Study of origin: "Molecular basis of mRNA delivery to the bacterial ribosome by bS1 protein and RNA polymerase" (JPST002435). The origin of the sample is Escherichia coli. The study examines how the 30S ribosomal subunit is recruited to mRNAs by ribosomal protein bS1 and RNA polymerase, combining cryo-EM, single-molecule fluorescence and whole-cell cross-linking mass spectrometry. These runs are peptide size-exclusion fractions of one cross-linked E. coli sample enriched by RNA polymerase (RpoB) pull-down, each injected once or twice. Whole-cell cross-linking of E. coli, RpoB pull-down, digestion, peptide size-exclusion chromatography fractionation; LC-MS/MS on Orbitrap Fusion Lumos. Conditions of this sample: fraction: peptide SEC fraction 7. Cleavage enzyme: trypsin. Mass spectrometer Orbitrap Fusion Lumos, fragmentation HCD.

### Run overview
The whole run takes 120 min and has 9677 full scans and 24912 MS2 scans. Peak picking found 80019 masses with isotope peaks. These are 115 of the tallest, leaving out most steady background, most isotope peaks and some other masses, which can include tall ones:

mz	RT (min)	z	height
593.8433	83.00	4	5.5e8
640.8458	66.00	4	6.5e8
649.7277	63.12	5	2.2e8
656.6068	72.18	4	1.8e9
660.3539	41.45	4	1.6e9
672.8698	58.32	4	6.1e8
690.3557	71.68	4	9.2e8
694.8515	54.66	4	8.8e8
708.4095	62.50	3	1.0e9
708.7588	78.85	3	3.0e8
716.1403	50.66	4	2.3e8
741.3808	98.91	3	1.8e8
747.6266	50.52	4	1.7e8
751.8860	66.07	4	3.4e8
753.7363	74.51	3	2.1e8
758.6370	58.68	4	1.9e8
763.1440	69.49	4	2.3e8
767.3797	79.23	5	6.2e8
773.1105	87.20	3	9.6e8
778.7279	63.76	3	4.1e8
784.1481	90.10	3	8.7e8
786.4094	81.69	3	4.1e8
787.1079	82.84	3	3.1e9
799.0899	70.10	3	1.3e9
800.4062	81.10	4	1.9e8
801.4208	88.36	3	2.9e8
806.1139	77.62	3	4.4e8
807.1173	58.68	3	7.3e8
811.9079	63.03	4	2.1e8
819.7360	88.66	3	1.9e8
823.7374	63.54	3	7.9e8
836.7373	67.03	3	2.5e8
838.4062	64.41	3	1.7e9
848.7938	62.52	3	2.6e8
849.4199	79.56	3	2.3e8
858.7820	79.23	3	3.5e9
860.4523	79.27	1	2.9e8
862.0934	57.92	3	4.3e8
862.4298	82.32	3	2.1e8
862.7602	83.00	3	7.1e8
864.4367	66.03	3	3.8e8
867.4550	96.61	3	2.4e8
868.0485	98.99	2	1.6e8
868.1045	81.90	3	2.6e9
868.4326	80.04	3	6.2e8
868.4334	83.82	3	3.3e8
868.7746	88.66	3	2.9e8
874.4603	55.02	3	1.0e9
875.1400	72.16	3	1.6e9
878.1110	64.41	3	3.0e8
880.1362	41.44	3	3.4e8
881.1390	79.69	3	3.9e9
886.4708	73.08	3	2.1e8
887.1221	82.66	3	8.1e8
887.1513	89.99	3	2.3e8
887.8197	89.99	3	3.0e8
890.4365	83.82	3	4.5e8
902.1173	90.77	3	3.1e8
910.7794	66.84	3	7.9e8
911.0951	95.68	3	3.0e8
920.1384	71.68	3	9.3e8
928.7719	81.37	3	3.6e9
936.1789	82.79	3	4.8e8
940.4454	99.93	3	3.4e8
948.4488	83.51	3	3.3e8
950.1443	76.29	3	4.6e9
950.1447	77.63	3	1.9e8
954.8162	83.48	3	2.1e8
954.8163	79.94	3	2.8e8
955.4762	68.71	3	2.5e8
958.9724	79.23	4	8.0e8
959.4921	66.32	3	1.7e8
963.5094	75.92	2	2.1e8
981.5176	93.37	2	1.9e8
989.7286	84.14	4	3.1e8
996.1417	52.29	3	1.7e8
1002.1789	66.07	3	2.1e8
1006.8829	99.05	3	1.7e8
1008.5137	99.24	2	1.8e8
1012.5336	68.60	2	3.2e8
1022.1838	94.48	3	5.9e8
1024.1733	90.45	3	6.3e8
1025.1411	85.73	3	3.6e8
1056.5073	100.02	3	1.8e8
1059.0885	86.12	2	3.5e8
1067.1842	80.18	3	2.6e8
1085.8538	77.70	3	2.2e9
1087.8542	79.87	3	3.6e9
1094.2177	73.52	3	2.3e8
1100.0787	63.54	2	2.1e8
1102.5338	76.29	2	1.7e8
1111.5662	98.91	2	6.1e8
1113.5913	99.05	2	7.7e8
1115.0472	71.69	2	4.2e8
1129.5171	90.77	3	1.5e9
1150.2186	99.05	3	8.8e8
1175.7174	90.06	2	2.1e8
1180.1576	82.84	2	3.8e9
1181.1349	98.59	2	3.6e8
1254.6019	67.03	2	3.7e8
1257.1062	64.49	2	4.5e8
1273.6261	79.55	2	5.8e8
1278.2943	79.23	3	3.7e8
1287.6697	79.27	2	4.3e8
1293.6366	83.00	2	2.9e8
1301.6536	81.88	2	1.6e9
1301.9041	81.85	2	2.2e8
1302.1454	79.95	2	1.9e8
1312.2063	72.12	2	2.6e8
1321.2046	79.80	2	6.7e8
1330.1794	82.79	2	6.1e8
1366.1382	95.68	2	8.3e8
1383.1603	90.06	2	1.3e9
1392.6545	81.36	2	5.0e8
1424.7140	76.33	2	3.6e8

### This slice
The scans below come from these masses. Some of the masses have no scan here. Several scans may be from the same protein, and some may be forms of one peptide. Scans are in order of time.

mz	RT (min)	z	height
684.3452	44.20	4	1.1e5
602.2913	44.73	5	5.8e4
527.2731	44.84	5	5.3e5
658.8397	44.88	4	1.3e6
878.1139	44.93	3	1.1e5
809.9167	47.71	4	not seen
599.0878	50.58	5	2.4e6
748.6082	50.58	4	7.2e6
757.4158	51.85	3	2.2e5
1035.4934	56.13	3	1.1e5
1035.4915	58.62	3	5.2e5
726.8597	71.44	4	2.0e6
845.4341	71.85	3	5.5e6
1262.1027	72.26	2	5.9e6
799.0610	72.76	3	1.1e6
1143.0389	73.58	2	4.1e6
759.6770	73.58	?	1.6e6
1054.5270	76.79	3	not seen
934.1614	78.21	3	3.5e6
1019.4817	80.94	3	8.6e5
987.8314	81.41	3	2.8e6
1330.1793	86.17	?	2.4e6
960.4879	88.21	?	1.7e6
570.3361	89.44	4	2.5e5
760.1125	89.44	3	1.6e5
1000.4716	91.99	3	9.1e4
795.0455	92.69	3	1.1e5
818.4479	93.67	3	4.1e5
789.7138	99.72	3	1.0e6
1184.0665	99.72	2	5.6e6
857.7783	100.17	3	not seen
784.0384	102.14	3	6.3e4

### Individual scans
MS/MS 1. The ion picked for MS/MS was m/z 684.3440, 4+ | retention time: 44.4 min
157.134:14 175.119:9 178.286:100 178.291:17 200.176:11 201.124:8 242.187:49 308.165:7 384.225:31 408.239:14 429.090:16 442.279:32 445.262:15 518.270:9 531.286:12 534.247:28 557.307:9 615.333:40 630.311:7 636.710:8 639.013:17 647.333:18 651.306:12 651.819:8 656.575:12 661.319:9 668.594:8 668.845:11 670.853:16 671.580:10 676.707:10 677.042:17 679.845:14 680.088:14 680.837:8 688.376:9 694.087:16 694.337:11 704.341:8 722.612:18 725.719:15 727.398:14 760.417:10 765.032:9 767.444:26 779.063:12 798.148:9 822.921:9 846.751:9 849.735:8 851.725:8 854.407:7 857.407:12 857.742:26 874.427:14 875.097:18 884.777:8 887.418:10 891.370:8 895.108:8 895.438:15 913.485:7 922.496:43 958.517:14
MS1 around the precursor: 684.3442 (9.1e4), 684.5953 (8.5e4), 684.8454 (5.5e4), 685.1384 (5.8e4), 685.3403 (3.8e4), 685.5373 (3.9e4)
Annotated peaks: 175.119: y1 | 442.279: y4 | 557.307: y5 | 767.444: y7 | 384.225: y7^2 | 670.853: y12^2 | 727.398: y13^2 | 922.496: y17^2 | 615.333: y17^3 | 639.013: y18^3 | 676.707: y19^3 | 725.719: y20^3 | 779.063: y21^3 | 874.427: y24^3 | 891.370: b8 | 765.032: b21^3 | 913.485: y17-18^2 | 679.845: precursor-18^4 | 680.088: precursor-17^4 | 677.042: y19^3 13C
Possible peptides: {"IGDNC(cam)M(ox)LAPGVHIYTATHPIDPVAR": "confident, 99%"}

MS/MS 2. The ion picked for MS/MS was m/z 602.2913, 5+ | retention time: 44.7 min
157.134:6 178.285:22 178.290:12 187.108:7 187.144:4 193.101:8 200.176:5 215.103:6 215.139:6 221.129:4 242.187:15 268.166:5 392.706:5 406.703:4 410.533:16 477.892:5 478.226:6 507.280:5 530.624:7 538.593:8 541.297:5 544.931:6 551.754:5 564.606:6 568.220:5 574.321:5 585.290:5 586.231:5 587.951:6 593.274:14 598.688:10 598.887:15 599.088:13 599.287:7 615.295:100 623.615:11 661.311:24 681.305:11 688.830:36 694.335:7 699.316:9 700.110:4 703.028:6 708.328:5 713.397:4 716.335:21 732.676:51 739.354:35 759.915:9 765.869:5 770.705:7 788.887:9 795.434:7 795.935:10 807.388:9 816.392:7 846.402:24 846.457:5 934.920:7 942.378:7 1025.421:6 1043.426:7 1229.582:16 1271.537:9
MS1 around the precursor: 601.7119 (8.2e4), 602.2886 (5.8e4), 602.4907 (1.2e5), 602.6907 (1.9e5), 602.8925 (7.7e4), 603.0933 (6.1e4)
Annotated peaks: 934.920: y15^2 | 623.615: y15^3 | 661.311: y16^3 | 732.676: y18^3 | 586.231: b5 | 699.316: b6 | 406.703: b7^2 | 568.220: b5-18 | 681.305: b6-18 | 598.688: precursor-18^5 | 598.887: precursor-17^5 | 599.088: precursor-17^5 13C | 599.287: precursor-17^5 13C2
Possible peptides: {"ETHAM(ox)LLDVLSEQHEQHQDLFNSNR": "fairly confident, 90%"}

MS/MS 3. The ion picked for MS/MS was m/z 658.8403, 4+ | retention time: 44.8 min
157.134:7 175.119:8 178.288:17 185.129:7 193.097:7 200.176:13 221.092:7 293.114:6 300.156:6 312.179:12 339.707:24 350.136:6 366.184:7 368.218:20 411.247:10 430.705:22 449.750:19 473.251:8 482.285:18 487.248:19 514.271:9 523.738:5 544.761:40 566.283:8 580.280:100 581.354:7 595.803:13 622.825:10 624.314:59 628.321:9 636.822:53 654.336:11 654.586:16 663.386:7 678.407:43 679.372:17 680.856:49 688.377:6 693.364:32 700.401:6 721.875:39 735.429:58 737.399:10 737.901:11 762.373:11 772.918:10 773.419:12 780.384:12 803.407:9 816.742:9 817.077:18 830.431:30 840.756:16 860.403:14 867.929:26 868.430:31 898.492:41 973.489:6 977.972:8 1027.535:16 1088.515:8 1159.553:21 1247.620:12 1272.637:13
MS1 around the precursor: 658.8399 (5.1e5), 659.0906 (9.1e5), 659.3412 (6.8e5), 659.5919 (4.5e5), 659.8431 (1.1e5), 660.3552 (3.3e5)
Annotated peaks: 175.119: y1 | 312.179: y2 | 411.247: y3 | 482.285: y4 | 581.354: y5 | 678.407: y6 | 339.707: y6^2 | 735.429: y7 | 368.218: y7^2 | 898.492: y8 | 449.750: y8^2 | 1027.535: y9 | 514.271: y9^2 | 595.803: y10^2 | 1247.620: y11 | 624.314: y11^2 | 680.856: y12^2 | 737.399: y13^2 | 772.918: y14^2 | 830.431: y15^2 | 816.742: y22^3 | 185.129: b2 | 366.184: b7^2 | 860.403: b8 | 430.705: b8^2 | 973.489: b9 | 487.248: b9^2 | 1088.515: b10 | 544.761: b10^2 | 1159.553: b11 | 580.280: b11^2 | 1272.637: b12 | 636.822: b12^2 | 693.364: b13^2 | 721.875: b14^2 | 803.407: b15^2 | 867.929: b16^2 | 977.972: b18^2 | 157.134: a2 | 654.336: precursor-18^4 | 654.586: precursor-17^4 | 193.097: GY-28 internal | 221.092: GY internal | 293.114: YE internal | 300.156: IDA internal | 350.136: GYE internal | 737.901: y13^2 13C | 773.419: y14^2 13C | 817.077: y22^3 13C | 868.430: b16^2 13C
Possible peptides: {"IAGHHSQEIDAILGYEYGPVAVHR": "confident, 99%"}

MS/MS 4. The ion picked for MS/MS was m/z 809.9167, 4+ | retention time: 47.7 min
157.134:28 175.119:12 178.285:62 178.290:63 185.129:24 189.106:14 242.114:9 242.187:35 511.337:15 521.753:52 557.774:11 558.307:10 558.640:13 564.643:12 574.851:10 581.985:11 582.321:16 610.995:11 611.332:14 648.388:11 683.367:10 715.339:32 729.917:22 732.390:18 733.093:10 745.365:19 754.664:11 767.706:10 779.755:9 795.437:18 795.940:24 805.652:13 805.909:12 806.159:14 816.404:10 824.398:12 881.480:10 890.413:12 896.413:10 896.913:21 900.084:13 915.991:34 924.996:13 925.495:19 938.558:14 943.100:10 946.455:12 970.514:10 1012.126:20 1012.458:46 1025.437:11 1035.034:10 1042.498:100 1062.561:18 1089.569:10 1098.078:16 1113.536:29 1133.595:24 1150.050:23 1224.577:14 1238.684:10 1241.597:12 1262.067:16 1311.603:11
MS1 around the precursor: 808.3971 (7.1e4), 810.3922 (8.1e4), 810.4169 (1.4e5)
Annotated peaks: 745.365: y6 | 816.404: y7 | 1042.498: y9 | 521.753: y9^2 | 1113.536: y10 | 1241.597: y11 | 824.398: y15^2 | 1150.050: y20^2 | 511.337: b5 | 938.558: b9 | 574.851: b11^2 | 648.388: b12^2 | 729.917: b13^2 | 795.437: b14^2 | 881.480: b16^2 | 924.996: b17^2 | 1062.561: b19^2 | 1098.078: b20^2 | 732.390: b20^3 | 1224.577: y11-17 | 915.991: b17-18^2 | 1089.569: b20-17^2 | 805.652: precursor-17^4 | 157.134: AI-28 internal | 185.129: AI internal | 795.940: b14^2 13C | 805.909: precursor-17^4 13C | 806.159: precursor-17^4 13C2 | 925.495: b17^2 13C
Possible peptides: {"RVAAIQNGKPIFYMTASFQAPEAGFEHQK": "fairly confident, 90%"}

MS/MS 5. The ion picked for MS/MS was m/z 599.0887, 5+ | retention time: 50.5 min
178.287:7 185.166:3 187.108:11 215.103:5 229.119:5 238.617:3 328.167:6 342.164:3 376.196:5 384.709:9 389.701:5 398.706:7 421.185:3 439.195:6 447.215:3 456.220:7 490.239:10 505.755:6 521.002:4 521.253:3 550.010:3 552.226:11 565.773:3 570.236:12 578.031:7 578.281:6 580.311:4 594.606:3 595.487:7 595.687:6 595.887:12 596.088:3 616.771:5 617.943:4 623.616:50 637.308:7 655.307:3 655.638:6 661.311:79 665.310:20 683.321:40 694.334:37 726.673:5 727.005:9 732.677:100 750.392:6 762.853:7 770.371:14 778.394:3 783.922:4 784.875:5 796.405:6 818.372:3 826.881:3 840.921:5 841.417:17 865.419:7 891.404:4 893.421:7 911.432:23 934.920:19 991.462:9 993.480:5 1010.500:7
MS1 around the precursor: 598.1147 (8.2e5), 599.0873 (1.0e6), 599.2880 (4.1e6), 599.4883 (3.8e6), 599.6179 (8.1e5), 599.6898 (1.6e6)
Against scan 2, this peptide measures about 16.01 Da lighter. The peaks in common include scan 2's y15^2, y15^3, y16^3 and y18^3. Shifted by that mass, divided by the ion's charge: scan 2's b7^2 to 398.706.
Annotated peaks: 376.196: y3 | 490.239: y4 | 637.308: y5 | 750.392: y6 | 865.419: y7 | 993.480: y8 | 565.773: y9^2 | 762.853: y12^2 | 826.881: y13^2 | 891.404: y14^2 | 594.606: y14^3 | 934.920: y15^2 | 623.616: y15^3 | 991.462: y16^2 | 661.311: y16^3 | 732.677: y18^3 | 770.371: y19^3 | 439.195: b4 | 570.236: b5 | 683.321: b6 | 342.164: b6^2 | 796.405: b7 | 398.706: b7^2 | 911.432: b8 | 456.220: b8^2 | 1010.500: b9 | 505.755: b9^2 | 818.372: y13-17^2 | 421.185: b4-18 | 552.226: b5-18 | 665.310: b6-18 | 778.394: b7-18 | 389.701: b7-18^2 | 893.421: b8-18 | 447.215: b8-18^2 | 595.487: precursor-18^5 | 595.687: precursor-17^5 | 187.108: DV-28 internal | 215.103: DV internal | 229.119: LD internal | 595.887: precursor-17^5 13C | 596.088: precursor-17^5 13C2
Possible peptides: {"ETHAMLLDVLSEQHEQHQDLFNSNR": "confident, 99%"}

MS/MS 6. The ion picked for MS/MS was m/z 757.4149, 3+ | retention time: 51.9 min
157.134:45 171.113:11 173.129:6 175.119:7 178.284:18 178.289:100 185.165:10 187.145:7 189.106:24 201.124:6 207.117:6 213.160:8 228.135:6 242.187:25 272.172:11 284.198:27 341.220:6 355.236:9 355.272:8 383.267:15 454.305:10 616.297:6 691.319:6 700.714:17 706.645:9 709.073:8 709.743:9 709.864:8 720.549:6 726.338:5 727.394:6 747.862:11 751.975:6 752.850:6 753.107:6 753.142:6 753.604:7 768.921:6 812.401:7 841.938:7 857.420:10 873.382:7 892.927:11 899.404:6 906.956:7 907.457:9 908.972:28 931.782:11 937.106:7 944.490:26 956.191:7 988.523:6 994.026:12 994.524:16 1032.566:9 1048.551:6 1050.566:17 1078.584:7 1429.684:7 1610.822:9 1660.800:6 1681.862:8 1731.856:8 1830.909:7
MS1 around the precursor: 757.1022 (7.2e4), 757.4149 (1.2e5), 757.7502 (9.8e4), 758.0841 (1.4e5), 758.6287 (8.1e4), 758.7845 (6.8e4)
Annotated peaks: none made
Possible peptides: no peptide assigned

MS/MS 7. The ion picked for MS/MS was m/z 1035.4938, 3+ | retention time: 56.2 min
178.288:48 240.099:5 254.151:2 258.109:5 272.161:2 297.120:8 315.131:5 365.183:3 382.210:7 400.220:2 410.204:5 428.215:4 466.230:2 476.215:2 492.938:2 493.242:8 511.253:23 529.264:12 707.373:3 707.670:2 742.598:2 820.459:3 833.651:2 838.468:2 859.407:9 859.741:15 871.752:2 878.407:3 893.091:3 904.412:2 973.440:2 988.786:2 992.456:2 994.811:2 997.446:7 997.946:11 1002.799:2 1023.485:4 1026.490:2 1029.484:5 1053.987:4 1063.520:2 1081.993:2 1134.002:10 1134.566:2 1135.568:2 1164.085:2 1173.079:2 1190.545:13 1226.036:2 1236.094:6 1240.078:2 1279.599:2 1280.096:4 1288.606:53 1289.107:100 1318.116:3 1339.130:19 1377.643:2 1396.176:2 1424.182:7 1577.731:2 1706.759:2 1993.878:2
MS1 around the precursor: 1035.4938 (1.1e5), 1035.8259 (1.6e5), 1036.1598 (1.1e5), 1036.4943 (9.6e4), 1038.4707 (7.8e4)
Annotated peaks: 878.407: y7 | 1063.520: y9 | 1134.566: y10 | 1377.643: y12 | 1577.731: y14 | 1706.759: y15 | 904.412: y16^2 | 1993.878: y18 | 997.446: y18^2 | 1053.987: y19^2 | 1134.002: y20^2 | 1190.545: y21^2 | 1240.078: y22^2 | 1288.606: y23^2 | 1339.130: y24^2 | 1424.182: y26^2 | 258.109: b2 | 315.131: b3 | 428.215: b4 | 529.264: b5 | 838.468: b8 | 1236.094: b23^2 | 1279.599: y23-18^2 | 1280.096: y23-17^2 | 240.099: b2-18 | 297.120: b3-18 | 410.204: b4-18 | 511.253: b5-18 | 707.373: b7-18 | 820.459: b8-18 | 400.220: a4 | 1029.484: precursor-18^3 | 254.151: GLT-18 internal | 272.161: GLT internal | 997.946: y18^2 13C | 1135.568: y10 13C | 1289.107: y23^2 13C
Possible peptides: {"EQGLTPVLC(cam)IGETEAENEAGKTE(me)EVC(cam)AR": "tentative, 55%", "EQGLTPVLC(cam)IGETEAENEAGKTEE(me)VC(cam)AR": "doubtful, 30%", "another sequence or form": "doubtful, 15%"}
Localization is not certain.

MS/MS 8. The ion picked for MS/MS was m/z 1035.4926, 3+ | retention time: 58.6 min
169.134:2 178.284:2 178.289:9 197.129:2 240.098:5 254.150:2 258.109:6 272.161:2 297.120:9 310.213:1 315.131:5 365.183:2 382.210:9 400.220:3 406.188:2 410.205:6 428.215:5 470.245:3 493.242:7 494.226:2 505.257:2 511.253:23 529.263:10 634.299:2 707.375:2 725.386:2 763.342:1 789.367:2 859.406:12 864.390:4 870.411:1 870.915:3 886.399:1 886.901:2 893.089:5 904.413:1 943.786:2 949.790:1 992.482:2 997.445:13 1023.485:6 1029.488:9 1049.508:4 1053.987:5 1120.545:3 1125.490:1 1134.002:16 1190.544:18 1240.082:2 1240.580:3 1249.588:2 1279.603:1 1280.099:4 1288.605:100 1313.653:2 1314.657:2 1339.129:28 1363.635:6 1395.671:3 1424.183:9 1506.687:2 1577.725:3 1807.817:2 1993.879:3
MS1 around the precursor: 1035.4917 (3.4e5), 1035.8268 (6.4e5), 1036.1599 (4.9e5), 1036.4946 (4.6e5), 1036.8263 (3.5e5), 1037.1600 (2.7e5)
Annotated peaks: 406.188: y3 | 505.257: y4 | 634.299: y5 | 763.342: y6 | 864.390: y7 | 992.482: y8 | 1049.508: y9 | 1120.545: y10 | 1249.588: y11 | 1363.635: y12 | 1506.687: y13 | 1577.725: y14 | 789.367: y14^2 | 1807.817: y16 | 904.413: y16^2 | 1993.879: y18 | 997.445: y18^2 | 1053.987: y19^2 | 1134.002: y20^2 | 1190.544: y21^2 | 1240.082: y22^2 | 1288.605: y23^2 | 1339.129: y24^2 | 1395.671: y25^2 | 1424.183: y26^2 | 949.790: y26^3 | 258.109: b2 | 315.131: b3 | 428.215: b4 | 529.263: b5 | 725.386: b7 | 1125.490: y20-17^2 | 1279.603: y23-18^2 | 1280.099: y23-17^2 | 240.098: b2-18 | 297.120: b3-18 | 410.205: b4-18 | 511.253: b5-18 | 707.375: b7-18 | 400.220: a4 | 1029.488: precursor-18^3 | 169.134: PV-28 internal | 197.129: PV internal | 254.150: GLT-18 internal | 272.161: GLT internal | 310.213: PVL internal | 470.245: PVLC(cam) internal | 1240.580: y22^2 13C
Possible peptides: {"EQGLTPVLC(cam)IGETEAE(me)NEAGKTEEVC(cam)AR": "fairly confident, 90%"}

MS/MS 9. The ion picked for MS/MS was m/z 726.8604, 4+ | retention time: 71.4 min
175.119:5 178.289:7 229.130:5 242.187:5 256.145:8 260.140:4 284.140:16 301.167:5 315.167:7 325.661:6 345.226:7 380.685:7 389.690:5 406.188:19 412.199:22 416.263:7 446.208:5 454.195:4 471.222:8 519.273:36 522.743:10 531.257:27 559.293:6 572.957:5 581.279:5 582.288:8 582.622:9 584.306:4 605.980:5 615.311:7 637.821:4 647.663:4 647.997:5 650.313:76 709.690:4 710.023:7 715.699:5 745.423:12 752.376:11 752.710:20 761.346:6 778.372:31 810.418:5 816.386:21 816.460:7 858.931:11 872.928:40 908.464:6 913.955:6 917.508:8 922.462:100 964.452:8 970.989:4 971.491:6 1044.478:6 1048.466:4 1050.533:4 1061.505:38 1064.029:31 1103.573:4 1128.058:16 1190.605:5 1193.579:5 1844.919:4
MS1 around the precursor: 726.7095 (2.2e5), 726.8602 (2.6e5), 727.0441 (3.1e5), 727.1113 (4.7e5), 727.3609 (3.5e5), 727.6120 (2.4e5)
Annotated peaks: 175.119: y1 | 406.188: y3 | 519.273: y4 | 260.140: y4^2 | 650.313: y5 | 325.661: y5^2 | 778.372: y6 | 389.690: y6^2 | 964.452: y7 | 1061.505: y8 | 531.257: y8^2 | 471.222: b5 | 584.306: b6 | 816.386: b15^2 | 872.928: b16^2 | 582.288: b16^3 | 922.462: b17^2 | 615.311: b17^3 | 970.989: b18^2 | 647.663: b18^3 | 1064.029: b19^2 | 709.690: b19^3 | 1128.058: b20^2 | 752.376: b20^3 | 1193.579: b21^2 | 229.130: y2-17 | 761.346: y6-17 | 1044.478: y8-17 | 522.743: y8-17^2 | 454.195: b5-17 | 913.955: b17-17^2 | 256.145: PW-28 internal | 284.140: PW internal | 412.199: PWQ internal | 582.622: b16^3 13C | 647.997: b18^3 13C | 710.023: b19^3 13C | 752.710: b20^3 13C | 971.491: b18^2 13C
Possible peptides: {"AGDNIIISQMEHHANIVPWQMLC(cam)AR": "fairly confident, 90%"}

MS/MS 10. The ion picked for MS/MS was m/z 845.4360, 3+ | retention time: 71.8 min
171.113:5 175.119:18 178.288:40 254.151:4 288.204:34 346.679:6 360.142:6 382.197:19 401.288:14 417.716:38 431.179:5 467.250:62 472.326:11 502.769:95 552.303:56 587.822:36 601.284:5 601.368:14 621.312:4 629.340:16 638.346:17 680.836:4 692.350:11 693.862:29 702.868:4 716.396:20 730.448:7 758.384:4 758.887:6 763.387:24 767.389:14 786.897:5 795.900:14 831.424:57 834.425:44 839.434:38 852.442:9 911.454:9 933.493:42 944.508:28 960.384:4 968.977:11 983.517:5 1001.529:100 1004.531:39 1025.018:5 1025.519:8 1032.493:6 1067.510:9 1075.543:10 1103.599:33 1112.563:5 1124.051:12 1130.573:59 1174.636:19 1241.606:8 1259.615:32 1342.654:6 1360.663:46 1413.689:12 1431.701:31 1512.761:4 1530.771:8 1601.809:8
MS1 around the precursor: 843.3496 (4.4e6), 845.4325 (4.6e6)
Annotated peaks: 175.119: y1 | 288.204: y2 | 401.288: y3 | 472.326: y4 | 601.368: y5 | 716.396: y6 | 831.424: y7 | 944.508: y8 | 1001.529: y9 | 1130.573: y10 | 1259.615: y11 | 1360.663: y12 | 680.836: y12^2 | 1431.701: y13 | 1530.771: y14 | 1601.809: y15 | 621.312: b6 | 692.350: b7 | 346.679: b7^2 | 763.387: b8 | 382.197: b8^2 | 834.425: b9 | 417.716: b9^2 | 933.493: b10 | 467.250: b10^2 | 1004.531: b11 | 502.769: b11^2 | 1103.599: b12 | 552.303: b12^2 | 1174.636: b13 | 587.822: b13^2 | 638.346: b14^2 | 702.868: b15^2 | 767.389: b16^2 | 795.900: b17^2 | 852.442: b18^2 | 1067.510: b22^2 | 1124.051: b23^2 | 983.517: y9-18 | 1112.563: y10-18 | 1241.606: y11-18 | 1342.654: y12-18 | 1413.689: y13-18 | 1512.761: y14-18 | 629.340: b14-18^2 | 693.862: b15-18^2 | 758.384: b16-18^2 | 786.897: b17-18^2 | 839.434: precursor-18^3 | 171.113: AV internal | 360.142: TEE internal | 431.179: ATEE internal | 758.887: b16-18^2 13C
Possible peptides: {"HNALNAAAAVAVATEEGIDDEAILR": "confident, 99%"}

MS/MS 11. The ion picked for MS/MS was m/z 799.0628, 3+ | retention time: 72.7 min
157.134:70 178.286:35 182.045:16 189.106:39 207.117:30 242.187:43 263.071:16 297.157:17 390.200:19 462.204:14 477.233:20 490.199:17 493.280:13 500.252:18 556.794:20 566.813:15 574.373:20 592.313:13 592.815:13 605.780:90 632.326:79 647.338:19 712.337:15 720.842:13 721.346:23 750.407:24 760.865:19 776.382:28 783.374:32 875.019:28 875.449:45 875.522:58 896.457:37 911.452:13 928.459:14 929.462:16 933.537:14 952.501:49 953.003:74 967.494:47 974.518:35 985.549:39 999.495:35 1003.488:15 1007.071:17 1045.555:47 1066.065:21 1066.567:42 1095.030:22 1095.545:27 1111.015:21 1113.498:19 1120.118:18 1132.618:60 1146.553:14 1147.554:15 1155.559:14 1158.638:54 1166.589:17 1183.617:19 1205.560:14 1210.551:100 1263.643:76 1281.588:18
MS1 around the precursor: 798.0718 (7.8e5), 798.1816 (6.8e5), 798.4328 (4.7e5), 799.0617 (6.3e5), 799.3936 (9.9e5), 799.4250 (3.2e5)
Annotated peaks: 1113.498: y9 | 1210.551: y10 | 605.780: y10^2 | 1281.588: y11 | 928.459: b10 | 999.495: b11 | 1183.617: b13 | 462.204: y4-18 | 1146.553: y10-64 | 929.462: b10 13C | 1147.554: y10-64 13C
Possible peptides: {"ELAGVAGC(cam)AVAIAPPEMYIDM(ox)AK isolated at M+2": "tentative, 55%", "ELAGVAGC(cam)AVAIAPPEM(ox)YIDMAK isolated at M+2": "doubtful, 35%"}
Localization is not certain.

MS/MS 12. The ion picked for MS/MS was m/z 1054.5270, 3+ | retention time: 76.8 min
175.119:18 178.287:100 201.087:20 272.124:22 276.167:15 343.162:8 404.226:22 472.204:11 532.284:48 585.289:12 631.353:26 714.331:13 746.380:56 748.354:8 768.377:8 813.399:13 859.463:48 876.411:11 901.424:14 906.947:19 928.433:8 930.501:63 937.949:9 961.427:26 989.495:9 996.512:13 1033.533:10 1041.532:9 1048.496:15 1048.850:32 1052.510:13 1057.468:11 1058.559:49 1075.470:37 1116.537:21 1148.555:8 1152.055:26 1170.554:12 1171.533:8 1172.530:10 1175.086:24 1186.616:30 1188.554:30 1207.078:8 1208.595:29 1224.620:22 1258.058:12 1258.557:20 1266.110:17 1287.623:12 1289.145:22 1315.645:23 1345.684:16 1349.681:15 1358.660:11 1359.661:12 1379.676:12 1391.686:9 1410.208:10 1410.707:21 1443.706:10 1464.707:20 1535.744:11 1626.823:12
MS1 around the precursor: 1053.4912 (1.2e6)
Annotated peaks: 175.119: y1 | 276.167: y2 | 404.226: y3 | 532.284: y4 | 631.353: y5 | 746.380: y6 | 859.463: y7 | 930.501: y8 | 1058.559: y9 | 1186.616: y10 | 1349.681: y11 | 1464.707: y12 | 1535.744: y13 | 768.377: y13^2 | 996.512: y17^2 | 1175.086: y20^2 | 1224.620: y21^2 | 1289.145: y22^2 | 1345.684: y23^2 | 1410.208: y24^2 | 201.087: b2 | 272.124: b3 | 343.162: b4 | 472.204: b5 | 585.289: b6 | 714.331: b7 | 813.399: b8 | 928.433: b9 | 1057.468: b10 | 1170.554: b11 | 1626.823: b15 | 906.947: b17^2 | 1052.510: b19^2 | 1116.537: b20^2 | 1152.055: b21^2 | 1208.595: b22^2 | 1266.110: b23^2 | 1315.645: b24^2 | 1379.676: b25^2 | 1443.706: b26^2 | 1041.532: y9-17 | 1048.850: precursor-17^3 | 1410.707: y24^2 13C
Possible peptides: {"AEAAELEVDELKSQLADYQQALDVQQTR": "confident, 99%"}

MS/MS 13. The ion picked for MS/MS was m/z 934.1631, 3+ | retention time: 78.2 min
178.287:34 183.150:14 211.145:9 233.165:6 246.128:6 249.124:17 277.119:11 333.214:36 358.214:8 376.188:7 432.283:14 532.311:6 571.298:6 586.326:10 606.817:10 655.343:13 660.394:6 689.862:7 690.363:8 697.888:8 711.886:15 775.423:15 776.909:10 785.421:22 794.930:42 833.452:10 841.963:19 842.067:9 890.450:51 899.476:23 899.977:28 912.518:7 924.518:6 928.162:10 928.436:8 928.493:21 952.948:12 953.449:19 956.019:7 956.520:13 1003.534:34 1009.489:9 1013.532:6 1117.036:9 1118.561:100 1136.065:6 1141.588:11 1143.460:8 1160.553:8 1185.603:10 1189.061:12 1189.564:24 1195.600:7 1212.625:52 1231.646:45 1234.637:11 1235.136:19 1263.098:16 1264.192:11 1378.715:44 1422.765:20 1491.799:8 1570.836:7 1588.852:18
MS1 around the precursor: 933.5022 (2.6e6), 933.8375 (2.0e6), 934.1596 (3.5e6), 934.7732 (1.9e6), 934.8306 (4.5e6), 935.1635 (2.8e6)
Annotated peaks: 333.214: y3 | 432.283: y4 | 660.394: y6 | 775.423: y7 | 890.450: y8 | 1003.534: y9 | 1118.561: y10 | 1231.646: y11 | 1378.715: y12 | 689.862: y12^2 | 1491.799: y13 | 1588.852: y14 | 794.930: y14^2 | 912.518: b8 | 1141.588: b10 | 571.298: b10^2 | 1212.625: b11 | 606.817: b11^2 | 655.343: b12^2 | 1422.765: b13 | 711.886: b13^2 | 785.421: b14^2 | 841.963: b15^2 | 899.476: b16^2 | 956.019: b17^2 | 1013.532: b18^2 | 1234.637: b22^2 | 1570.836: y14-18 | 1195.600: b11-17 | 776.909: b14-17^2 | 833.452: b15-17^2 | 928.162: precursor-18^3 | 928.493: precursor-17^3 | 183.150: PI-28 internal | 211.145: PI internal | 358.214: PIF internal | 376.188: FLD internal | 586.326: PIFLD internal | 690.363: y12^2 13C | 899.977: b16^2 13C | 956.520: b17^2 13C | 1235.136: b22^2 13C
Possible peptides: {"LKTDINNLNDAPIFLDIDDEVVSVK": "confident, 99%"}

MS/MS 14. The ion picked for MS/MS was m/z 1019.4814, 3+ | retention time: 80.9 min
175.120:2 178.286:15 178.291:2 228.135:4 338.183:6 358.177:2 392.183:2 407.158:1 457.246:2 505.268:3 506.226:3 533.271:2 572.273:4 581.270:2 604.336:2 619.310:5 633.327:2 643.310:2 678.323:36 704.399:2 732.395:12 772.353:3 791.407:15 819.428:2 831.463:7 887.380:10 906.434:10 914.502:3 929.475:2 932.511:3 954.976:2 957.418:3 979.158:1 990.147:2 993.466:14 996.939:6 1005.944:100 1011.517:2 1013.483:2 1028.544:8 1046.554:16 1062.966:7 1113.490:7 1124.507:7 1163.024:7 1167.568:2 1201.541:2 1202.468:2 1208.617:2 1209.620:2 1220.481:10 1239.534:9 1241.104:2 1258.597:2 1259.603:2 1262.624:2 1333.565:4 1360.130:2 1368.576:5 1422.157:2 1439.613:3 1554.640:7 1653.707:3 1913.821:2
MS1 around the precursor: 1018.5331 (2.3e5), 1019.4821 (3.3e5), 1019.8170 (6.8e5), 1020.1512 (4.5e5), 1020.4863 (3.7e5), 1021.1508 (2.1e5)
Annotated peaks: 175.120: y1 | 338.183: y2 | 581.270: y4 | 678.323: y5 | 791.407: y6 | 906.434: y7 | 993.466: y8 | 1124.507: y9 | 1239.534: y10 | 1368.576: y11 | 1439.613: y12 | 1554.640: y13 | 1653.707: y14 | 1913.821: y16 | 957.418: y16^2 | 1005.944: y17^2 | 1062.966: y18^2 | 1113.490: y19^2 | 1163.024: y20^2 | 228.135: b2 | 506.226: b4 | 619.310: b5 | 732.395: b6 | 831.463: b7 | 932.511: b8 | 1046.554: b9 | 996.939: y17-18^2 | 914.502: b8-18 | 1028.544: b9-18 | 704.399: a6 | 1013.483: precursor-18^3 | 358.177: PPY internal | 392.183: YDL internal | 407.158: QYD internal | 457.246: PPYV internal | 505.268: YDLI internal | 572.273: PPYVD internal | 643.310: PPYVDA internal
Possible peptides: {"VQYDLIVTNPPYVDAEDMSDLPNEYR": "confident, 99%"}

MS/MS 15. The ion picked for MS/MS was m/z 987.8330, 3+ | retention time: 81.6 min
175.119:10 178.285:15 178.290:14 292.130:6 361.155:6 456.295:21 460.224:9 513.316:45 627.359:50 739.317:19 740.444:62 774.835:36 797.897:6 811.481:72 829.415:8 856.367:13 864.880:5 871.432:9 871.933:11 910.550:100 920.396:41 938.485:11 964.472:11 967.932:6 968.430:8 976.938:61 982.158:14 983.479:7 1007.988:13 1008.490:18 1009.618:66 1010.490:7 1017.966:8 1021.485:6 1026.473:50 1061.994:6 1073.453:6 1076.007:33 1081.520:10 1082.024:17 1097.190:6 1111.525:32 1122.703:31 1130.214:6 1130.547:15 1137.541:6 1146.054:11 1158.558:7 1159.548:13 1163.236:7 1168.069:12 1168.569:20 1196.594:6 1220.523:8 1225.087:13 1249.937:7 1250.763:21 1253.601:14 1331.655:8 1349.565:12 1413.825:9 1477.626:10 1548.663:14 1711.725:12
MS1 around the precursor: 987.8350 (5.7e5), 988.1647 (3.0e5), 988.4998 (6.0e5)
Annotated peaks: 175.119: y1 | 456.295: y4 | 513.316: y5 | 627.359: y6 | 740.444: y7 | 811.481: y8 | 910.550: y9 | 1009.618: y10 | 1122.703: y11 | 1250.763: y12 | 1413.825: y13 | 1073.453: b10 | 1220.523: b11 | 1349.565: b12 | 1477.626: b13 | 739.317: b13^2 | 1548.663: b14 | 774.835: b14^2 | 1711.725: b15 | 856.367: b15^2 | 920.396: b16^2 | 976.938: b17^2 | 1026.473: b18^2 | 1076.007: b19^2 | 1111.525: b20^2 | 1168.069: b21^2 | 1225.087: b22^2 | 1253.601: b23^2 | 967.932: b17-18^2 | 968.430: b17-17^2 | 1017.966: b18-17^2 | 1159.548: b21-17^2 | 982.158: precursor-17^3 | 292.130: YQ internal | 1168.569: b21^2 13C
Possible peptides: {"MSMAQTAHSQFEQAYQLVVAINGPLAR": "confident, 99%"}

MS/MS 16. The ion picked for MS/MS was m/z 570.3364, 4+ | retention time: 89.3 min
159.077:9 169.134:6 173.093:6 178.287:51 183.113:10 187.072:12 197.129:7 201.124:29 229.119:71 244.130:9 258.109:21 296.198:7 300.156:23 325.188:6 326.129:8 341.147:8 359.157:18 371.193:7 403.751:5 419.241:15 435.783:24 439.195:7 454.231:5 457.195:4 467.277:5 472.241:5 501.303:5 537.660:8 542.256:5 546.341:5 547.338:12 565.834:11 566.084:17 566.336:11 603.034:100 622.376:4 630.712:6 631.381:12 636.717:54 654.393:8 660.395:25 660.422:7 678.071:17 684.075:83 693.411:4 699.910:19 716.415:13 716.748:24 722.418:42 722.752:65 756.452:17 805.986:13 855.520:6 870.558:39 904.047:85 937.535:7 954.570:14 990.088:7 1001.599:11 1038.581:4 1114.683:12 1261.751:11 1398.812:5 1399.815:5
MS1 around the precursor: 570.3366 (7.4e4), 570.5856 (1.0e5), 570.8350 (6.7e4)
Annotated peaks: 419.241: y3 | 547.338: y4 | 660.422: y5 | 870.558: y7 | 435.783: y7^2 | 1001.599: y8 | 501.303: y8^2 | 1114.683: y9 | 1261.751: y10 | 631.381: y10^2 | 1398.812: y11 | 699.910: y11^2 | 756.452: y12^2 | 805.986: y13^2 | 537.660: y13^3 | 855.520: y14^2 | 904.047: y15^2 | 603.034: y15^3 | 954.570: y16^2 | 636.717: y16^3 | 990.088: y17^2 | 660.395: y17^3 | 684.075: y18^3 | 722.418: y19^3 | 229.119: b2 | 300.156: b3 | 371.193: b4 | 472.241: b5 | 454.231: b5-18 | 201.124: a2 | 565.834: precursor-18^4 | 566.084: precursor-17^4 | 159.077: DA-28 internal | 169.134: PV-28 internal | 173.093: AT internal | 187.072: DA internal | 197.129: PV internal | 244.130: AAT internal | 258.109: DAA internal | 296.198: PVV internal | 359.157: DAAT internal | 546.341: PVVLH internal | 693.411: PVVLHF internal | 566.336: precursor-17^4 13C | 722.752: y19^3 13C | 1399.815: y11 13C
Possible peptides: {"IDAATPVVLHFLMPLIKPFR": "confident, 99%"}

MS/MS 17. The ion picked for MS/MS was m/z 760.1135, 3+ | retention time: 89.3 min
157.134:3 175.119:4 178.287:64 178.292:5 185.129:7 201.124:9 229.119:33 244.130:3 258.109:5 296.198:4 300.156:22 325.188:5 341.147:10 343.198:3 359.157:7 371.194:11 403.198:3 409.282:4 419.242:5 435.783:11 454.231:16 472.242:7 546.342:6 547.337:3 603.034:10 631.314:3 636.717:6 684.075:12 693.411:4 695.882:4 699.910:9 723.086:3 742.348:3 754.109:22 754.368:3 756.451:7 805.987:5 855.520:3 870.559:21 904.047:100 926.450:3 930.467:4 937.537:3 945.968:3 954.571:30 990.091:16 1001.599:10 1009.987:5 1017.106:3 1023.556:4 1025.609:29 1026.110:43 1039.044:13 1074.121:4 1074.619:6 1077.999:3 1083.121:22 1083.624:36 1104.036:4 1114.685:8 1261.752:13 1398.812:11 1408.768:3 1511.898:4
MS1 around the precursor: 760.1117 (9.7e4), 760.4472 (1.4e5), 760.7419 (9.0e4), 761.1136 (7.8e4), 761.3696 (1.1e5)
Same neutral mass as scan 16, at another charge and at about the same time. Recurring here: that scan's y11^2, y12^2, y13^2, y14^2, y15^2, y16^2, y17^2 and y18^3.
Annotated peaks: 175.119: y1 | 419.242: y3 | 547.337: y4 | 870.559: y7 | 435.783: y7^2 | 1001.599: y8 | 1114.685: y9 | 1261.752: y10 | 1398.812: y11 | 699.910: y11^2 | 1511.898: y12 | 756.451: y12^2 | 805.987: y13^2 | 855.520: y14^2 | 904.047: y15^2 | 954.571: y16^2 | 990.091: y17^2 | 1025.609: y18^2 | 684.075: y18^3 | 1083.121: y19^2 | 229.119: b2 | 300.156: b3 | 371.194: b4 | 472.242: b5 | 1408.768: b13 | 1074.121: y19-18^2 | 1074.619: y19-17^2 | 454.231: b5-18 | 695.882: b13-18^2 | 201.124: a2 | 343.198: a4 | 754.109: precursor-18^3 | 244.130: AAT internal | 258.109: DAA internal | 296.198: PVV internal | 359.157: DAAT internal | 409.282: PVVL internal | 546.342: PVVLH internal | 693.411: PVVLHF internal | 1026.110: y18^2 13C | 1083.624: y19^2 13C
Possible peptides: {"IDAATPVVLHFLMPLIKPFR": "confident, 99%"}

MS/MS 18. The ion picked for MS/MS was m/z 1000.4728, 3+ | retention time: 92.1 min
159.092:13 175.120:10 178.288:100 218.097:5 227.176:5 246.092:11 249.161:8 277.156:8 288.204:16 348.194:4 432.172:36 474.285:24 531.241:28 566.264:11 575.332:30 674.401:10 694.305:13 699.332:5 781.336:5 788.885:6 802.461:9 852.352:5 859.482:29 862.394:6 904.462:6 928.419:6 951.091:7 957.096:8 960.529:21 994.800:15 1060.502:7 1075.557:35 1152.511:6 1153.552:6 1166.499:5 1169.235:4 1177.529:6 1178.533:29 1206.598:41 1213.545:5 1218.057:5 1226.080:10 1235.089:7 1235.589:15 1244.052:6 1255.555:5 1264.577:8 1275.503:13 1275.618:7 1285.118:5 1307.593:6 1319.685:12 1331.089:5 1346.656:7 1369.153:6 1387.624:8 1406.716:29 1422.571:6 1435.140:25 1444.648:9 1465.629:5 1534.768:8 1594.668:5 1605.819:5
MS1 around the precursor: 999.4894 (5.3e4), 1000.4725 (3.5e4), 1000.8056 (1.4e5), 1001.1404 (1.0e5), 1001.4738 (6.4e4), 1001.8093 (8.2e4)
Annotated peaks: 175.120: y1 | 288.204: y2 | 474.285: y3 | 575.332: y4 | 674.401: y5 | 802.461: y6 | 859.482: y7 | 960.529: y8 | 1075.557: y9 | 1206.598: y10 | 1319.685: y11 | 1406.716: y12 | 1534.768: y13 | 1605.819: y14 | 1060.502: y19^2 | 1153.552: y21^2 | 1235.089: y22^2 | 246.092: b2 | 432.172: b3 | 531.241: b4 | 694.305: b5 | 781.336: b6 | 1166.499: b10 | 1465.629: b13 | 1226.080: y22-18^2 | 1275.618: y23-18^2 | 1369.153: y24-17^2 | 862.394: b7-18 | 218.097: a2 | 994.800: precursor-17^3 | 159.092: immonium W | 1235.589: y22^2 13C
Possible peptides: {"NMWVYSVDNGPMAQSLMDTGQVTWLR": "confident, 99%"}

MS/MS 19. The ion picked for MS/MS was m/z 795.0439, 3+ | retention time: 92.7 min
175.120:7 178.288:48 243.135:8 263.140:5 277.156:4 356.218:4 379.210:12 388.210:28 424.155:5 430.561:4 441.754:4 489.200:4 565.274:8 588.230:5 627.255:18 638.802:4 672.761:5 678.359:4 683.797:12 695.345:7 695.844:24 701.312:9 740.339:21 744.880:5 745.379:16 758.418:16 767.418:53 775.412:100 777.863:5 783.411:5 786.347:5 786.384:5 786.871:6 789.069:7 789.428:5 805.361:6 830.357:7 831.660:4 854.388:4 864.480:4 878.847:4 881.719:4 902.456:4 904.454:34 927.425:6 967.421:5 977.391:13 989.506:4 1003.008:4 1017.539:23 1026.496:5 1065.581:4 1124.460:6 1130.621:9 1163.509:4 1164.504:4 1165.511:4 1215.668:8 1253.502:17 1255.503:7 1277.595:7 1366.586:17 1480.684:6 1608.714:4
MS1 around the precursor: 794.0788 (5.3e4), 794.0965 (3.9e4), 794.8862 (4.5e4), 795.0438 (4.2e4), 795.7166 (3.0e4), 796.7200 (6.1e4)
Annotated peaks: 175.120: y1 | 379.210: y3 | 565.274: y5 | 678.359: y6 | 775.412: y7 | 388.210: y7^2 | 904.454: y8 | 1017.539: y9 | 1130.621: y10 | 588.230: b5 | 701.312: b6 | 830.357: b7 | 977.391: b8 | 1124.460: b9 | 1253.502: b10 | 1366.586: b11 | 1608.714: b13 | 243.135: IE internal | 356.218: ELL internal | 424.155: EM(ox)F internal
Possible peptides: {"QDQTDIEM(ox)FELLEPIADGFR": "confident, 99%"}

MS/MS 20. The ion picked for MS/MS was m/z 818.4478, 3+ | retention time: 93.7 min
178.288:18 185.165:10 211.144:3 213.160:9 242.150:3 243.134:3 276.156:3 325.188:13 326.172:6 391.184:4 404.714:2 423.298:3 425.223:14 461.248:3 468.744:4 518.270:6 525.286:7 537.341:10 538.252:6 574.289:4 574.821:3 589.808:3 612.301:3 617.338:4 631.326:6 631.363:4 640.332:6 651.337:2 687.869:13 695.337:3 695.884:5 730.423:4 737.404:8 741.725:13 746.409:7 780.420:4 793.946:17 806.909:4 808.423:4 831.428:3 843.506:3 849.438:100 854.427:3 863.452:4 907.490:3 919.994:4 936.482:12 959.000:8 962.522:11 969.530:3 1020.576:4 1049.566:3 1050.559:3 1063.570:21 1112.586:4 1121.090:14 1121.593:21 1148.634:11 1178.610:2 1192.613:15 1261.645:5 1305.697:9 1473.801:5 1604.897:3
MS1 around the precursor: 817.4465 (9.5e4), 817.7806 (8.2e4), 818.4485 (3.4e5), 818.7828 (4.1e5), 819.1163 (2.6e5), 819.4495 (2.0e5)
Annotated peaks: 276.156: y2 | 391.184: y3 | 538.252: y4 | 651.337: y5 | 326.172: y5^2 | 849.438: y7 | 425.223: y7^2 | 962.522: y8 | 1063.570: y9 | 1192.613: y10 | 1305.697: y11 | 959.000: y17^2 | 1121.090: y20^2 | 213.160: b2 | 423.298: b4 | 537.341: b5 | 907.490: b9 | 1020.576: b10 | 1148.634: b11 | 1604.897: b15 | 831.428: y7-18 | 1112.586: y20-17^2 | 1473.801: b14-18 | 185.165: a2 | 211.144: IP internal | 242.150: LQ internal | 243.134: LE internal | 325.188: PLN internal | 574.289: PTLFD internal | 612.301: PDGTLQ internal | 1121.593: y20^2 13C
Possible peptides: {"VIPLNPDGTLQLETLPTLFDEK": "confident, 99%"}

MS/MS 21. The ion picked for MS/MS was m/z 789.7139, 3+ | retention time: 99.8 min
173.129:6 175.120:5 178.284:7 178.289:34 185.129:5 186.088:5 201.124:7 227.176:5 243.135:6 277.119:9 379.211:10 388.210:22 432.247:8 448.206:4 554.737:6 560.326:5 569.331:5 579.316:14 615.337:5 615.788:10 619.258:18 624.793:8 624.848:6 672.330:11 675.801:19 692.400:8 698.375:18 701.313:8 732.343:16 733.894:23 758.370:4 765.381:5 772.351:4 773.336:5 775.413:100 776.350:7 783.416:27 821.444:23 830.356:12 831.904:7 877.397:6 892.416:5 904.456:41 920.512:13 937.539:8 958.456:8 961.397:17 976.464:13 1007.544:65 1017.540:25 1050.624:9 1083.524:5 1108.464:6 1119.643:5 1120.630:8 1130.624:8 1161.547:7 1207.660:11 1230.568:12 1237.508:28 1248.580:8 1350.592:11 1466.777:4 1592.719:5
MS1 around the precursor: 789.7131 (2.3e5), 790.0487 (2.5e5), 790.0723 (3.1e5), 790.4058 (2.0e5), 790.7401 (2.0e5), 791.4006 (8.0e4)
Against scan 19, the neutral mass is about 15.99 Da lighter. Recurring here: scan 19's b7, y1, y3, y7, y7^2, y8, y9 and y10. Shifted by that mass: scan 19's b8 to 961.397, b9 to 1108.464, b10 to 1237.508, b11 to 1350.592, b13 to 1592.719.
Annotated peaks: 175.120: y1 | 379.211: y3 | 775.413: y7 | 388.210: y7^2 | 904.456: y8 | 1017.540: y9 | 1130.624: y10 | 701.313: b6 | 830.356: b7 | 961.397: b8 | 1108.464: b9 | 1237.508: b10 | 1350.592: b11 | 1592.719: b13
Possible peptides: {"QDQTDIEMFELLEPIADGFR": "confident, 99%"}
Apparently also in the isolation window: LAEGEEFTVGQSISVELFADVK/3 at m/z 790.07, with 185.129: b2 | 432.247: y4 | 579.316: y5 | 692.400: y6 | 776.350: b7 | 821.444: y7 | 877.397: b8 | 920.512: y8 | 976.464: b9 | 1007.544: y9 | 1120.630: y10 | 1161.547: b11 | 1207.660: y11 | 1248.580: b12

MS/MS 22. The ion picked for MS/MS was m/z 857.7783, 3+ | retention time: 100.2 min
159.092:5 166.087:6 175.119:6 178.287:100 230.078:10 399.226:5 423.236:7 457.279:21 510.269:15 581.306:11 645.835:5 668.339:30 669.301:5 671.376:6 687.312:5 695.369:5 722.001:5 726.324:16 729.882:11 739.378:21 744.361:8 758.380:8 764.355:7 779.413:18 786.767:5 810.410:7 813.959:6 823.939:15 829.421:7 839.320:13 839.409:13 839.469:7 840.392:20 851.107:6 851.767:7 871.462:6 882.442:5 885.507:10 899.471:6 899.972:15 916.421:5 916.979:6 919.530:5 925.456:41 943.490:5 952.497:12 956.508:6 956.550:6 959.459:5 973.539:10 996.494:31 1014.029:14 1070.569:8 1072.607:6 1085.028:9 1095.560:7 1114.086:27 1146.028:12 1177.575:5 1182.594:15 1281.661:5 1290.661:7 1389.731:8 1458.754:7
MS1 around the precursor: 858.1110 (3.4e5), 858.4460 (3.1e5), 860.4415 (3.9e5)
Annotated peaks: 175.119: y1 | 423.236: y3 | 510.269: y4 | 581.306: y5 | 668.339: y6 | 739.378: y7 | 925.456: y8 | 996.494: y9 | 1095.560: y10 | 1182.594: y11 | 1281.661: y12 | 1177.575: b12 | 1290.661: b13 | 1389.731: b14 | 943.490: b10-18 | 1458.754: b15-18 | 851.767: precursor-18^3 | 159.092: immonium W
Possible peptides: {"FAIADSGLSVSELVSVAWASASTFR": "confident, 99%"}

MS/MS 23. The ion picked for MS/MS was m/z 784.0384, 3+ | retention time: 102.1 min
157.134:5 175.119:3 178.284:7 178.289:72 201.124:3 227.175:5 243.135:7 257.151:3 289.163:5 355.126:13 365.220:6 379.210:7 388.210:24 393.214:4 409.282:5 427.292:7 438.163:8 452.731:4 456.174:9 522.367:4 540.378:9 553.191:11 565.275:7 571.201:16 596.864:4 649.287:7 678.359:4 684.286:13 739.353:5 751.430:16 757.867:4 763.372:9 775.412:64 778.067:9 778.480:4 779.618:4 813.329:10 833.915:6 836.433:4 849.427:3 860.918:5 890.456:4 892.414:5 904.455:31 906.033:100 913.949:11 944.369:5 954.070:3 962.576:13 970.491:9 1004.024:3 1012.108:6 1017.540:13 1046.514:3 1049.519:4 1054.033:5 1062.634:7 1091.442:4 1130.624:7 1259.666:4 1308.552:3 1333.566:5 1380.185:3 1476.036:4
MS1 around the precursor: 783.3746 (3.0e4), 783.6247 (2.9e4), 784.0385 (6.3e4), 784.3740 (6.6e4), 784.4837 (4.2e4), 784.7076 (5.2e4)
Compared with scan 21, this peptide measures about 17.03 Da lighter. Recurring here: scan 21's y1, y3, y7, y7^2, y8, y9 and y10. Moved by the same mass: that scan's b6 to 684.286, b7 to 813.329, b8 to 944.369, b9 to 1091.442, b11 to 1333.566.
Annotated peaks: 175.119: y1 | 379.210: y3 | 565.275: y5 | 678.359: y6 | 775.412: y7 | 388.210: y7^2 | 904.455: y8 | 452.731: y8^2 | 1017.540: y9 | 1130.624: y10 | 1259.666: y11 | 833.915: y14^2 | 890.456: y15^2 | 355.126: b3 | 456.174: b4 | 571.201: b5 | 684.286: b6 | 813.329: b7 | 944.369: b8 | 1091.442: b9 | 1333.566: b11 | 438.163: b4-18 | 553.191: b5-18 | 227.175: LL internal | 243.135: IE internal
Possible peptides: {"(pyro)-QDQTDIEMFELLEPIADGFR": "confident, 99%"}

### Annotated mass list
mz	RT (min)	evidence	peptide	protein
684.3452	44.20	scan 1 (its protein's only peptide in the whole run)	IGDNC(cam)M(ox)LAPGVHIYTATHPIDPVAR	maa (rests on one peptide)
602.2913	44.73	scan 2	ETHAM(ox)LLDVLSEQHEQHQDLFNSNR	mukB
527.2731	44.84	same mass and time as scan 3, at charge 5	IAGHHSQEIDAILGYEYGPVAVHR	proB
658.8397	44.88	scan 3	IAGHHSQEIDAILGYEYGPVAVHR	proB
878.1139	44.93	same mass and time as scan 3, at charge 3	IAGHHSQEIDAILGYEYGPVAVHR	proB
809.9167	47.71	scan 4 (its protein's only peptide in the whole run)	RVAAIQNGKPIFYMTASFQAPEAGFEHQK	tesB (rests on one peptide)
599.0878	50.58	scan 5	ETHAMLLDVLSEQHEQHQDLFNSNR	mukB
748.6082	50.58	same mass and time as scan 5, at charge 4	ETHAMLLDVLSEQHEQHQDLFNSNR	mukB
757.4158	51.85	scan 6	unlabelled	-
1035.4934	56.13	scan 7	EQGLTPVLC(cam)IGETEAENEAGKTE(me)EVC(cam)AR (site uncertain)	tpiA
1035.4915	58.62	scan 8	EQGLTPVLC(cam)IGETEAE(me)NEAGKTEEVC(cam)AR	tpiA
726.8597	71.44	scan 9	AGDNIIISQMEHHANIVPWQMLC(cam)AR	sufS
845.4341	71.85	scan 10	HNALNAAAAVAVATEEGIDDEAILR	murC
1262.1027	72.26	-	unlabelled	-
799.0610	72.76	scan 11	ELAGVAGC(cam)AVAIAPPEMYIDM(ox)AK isolated at M+2 (site uncertain)	tpiA
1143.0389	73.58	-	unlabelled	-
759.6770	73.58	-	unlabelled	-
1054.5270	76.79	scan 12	AEAAELEVDELKSQLADYQQALDVQQTR	mukB
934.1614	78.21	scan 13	LKTDINNLNDAPIFLDIDDEVVSVK	hsdR
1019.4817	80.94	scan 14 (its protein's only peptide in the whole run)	VQYDLIVTNPPYVDAEDMSDLPNEYR	prmB (rests on one peptide)
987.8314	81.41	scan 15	MSMAQTAHSQFEQAYQLVVAINGPLAR	mukB
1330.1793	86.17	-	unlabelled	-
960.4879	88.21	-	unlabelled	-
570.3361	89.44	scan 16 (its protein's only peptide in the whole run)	IDAATPVVLHFLMPLIKPFR	yafC (rests on one peptide)
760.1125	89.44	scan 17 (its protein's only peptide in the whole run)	IDAATPVVLHFLMPLIKPFR	yafC (rests on one peptide)
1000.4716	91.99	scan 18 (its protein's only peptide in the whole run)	NMWVYSVDNGPMAQSLMDTGQVTWLR	rlmM (rests on one peptide)
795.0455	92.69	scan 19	QDQTDIEM(ox)FELLEPIADGFR	katG1 (or a close relative)
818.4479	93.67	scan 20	VIPLNPDGTLQLETLPTLFDEK	sufS
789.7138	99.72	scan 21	QDQTDIEMFELLEPIADGFR	katG1 (or a close relative)
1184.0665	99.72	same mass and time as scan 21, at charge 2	QDQTDIEMFELLEPIADGFR	katG1 (or a close relative)
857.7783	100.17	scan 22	FAIADSGLSVSELVSVAWASASTFR	katG1 (or a close relative)
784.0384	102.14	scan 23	(pyro)-QDQTDIEMFELLEPIADGFR	katG1 (or a close relative)

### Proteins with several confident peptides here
- Scans 2, 5, 12 and 15: 3 peptides of Chromosome partition protein MukB (mukB, Q8XDG0). These scans cover residues 385-412, 465-491 and 1281-1305 of its 1486 residues.
- Scans 7, 8 and 11: 2 peptides of Triosephosphate isomerase (tpiA, P0A860). These scans cover residues 29-51 and 118-145 of its 255 residues.
- Scans 9 and 20: 2 peptides of Cysteine desulfurase (sufS, Q7ADI4). These scans cover residues 112-136 and 143-164 of its 406 residues.
- Scans 19, 21, 22 and 23: 2 peptides of Catalase-peroxidase 1 (katG1, Q7A978). These scans cover residues 455-479 and 561-580 of its 726 residues. Each could also come from a close relative.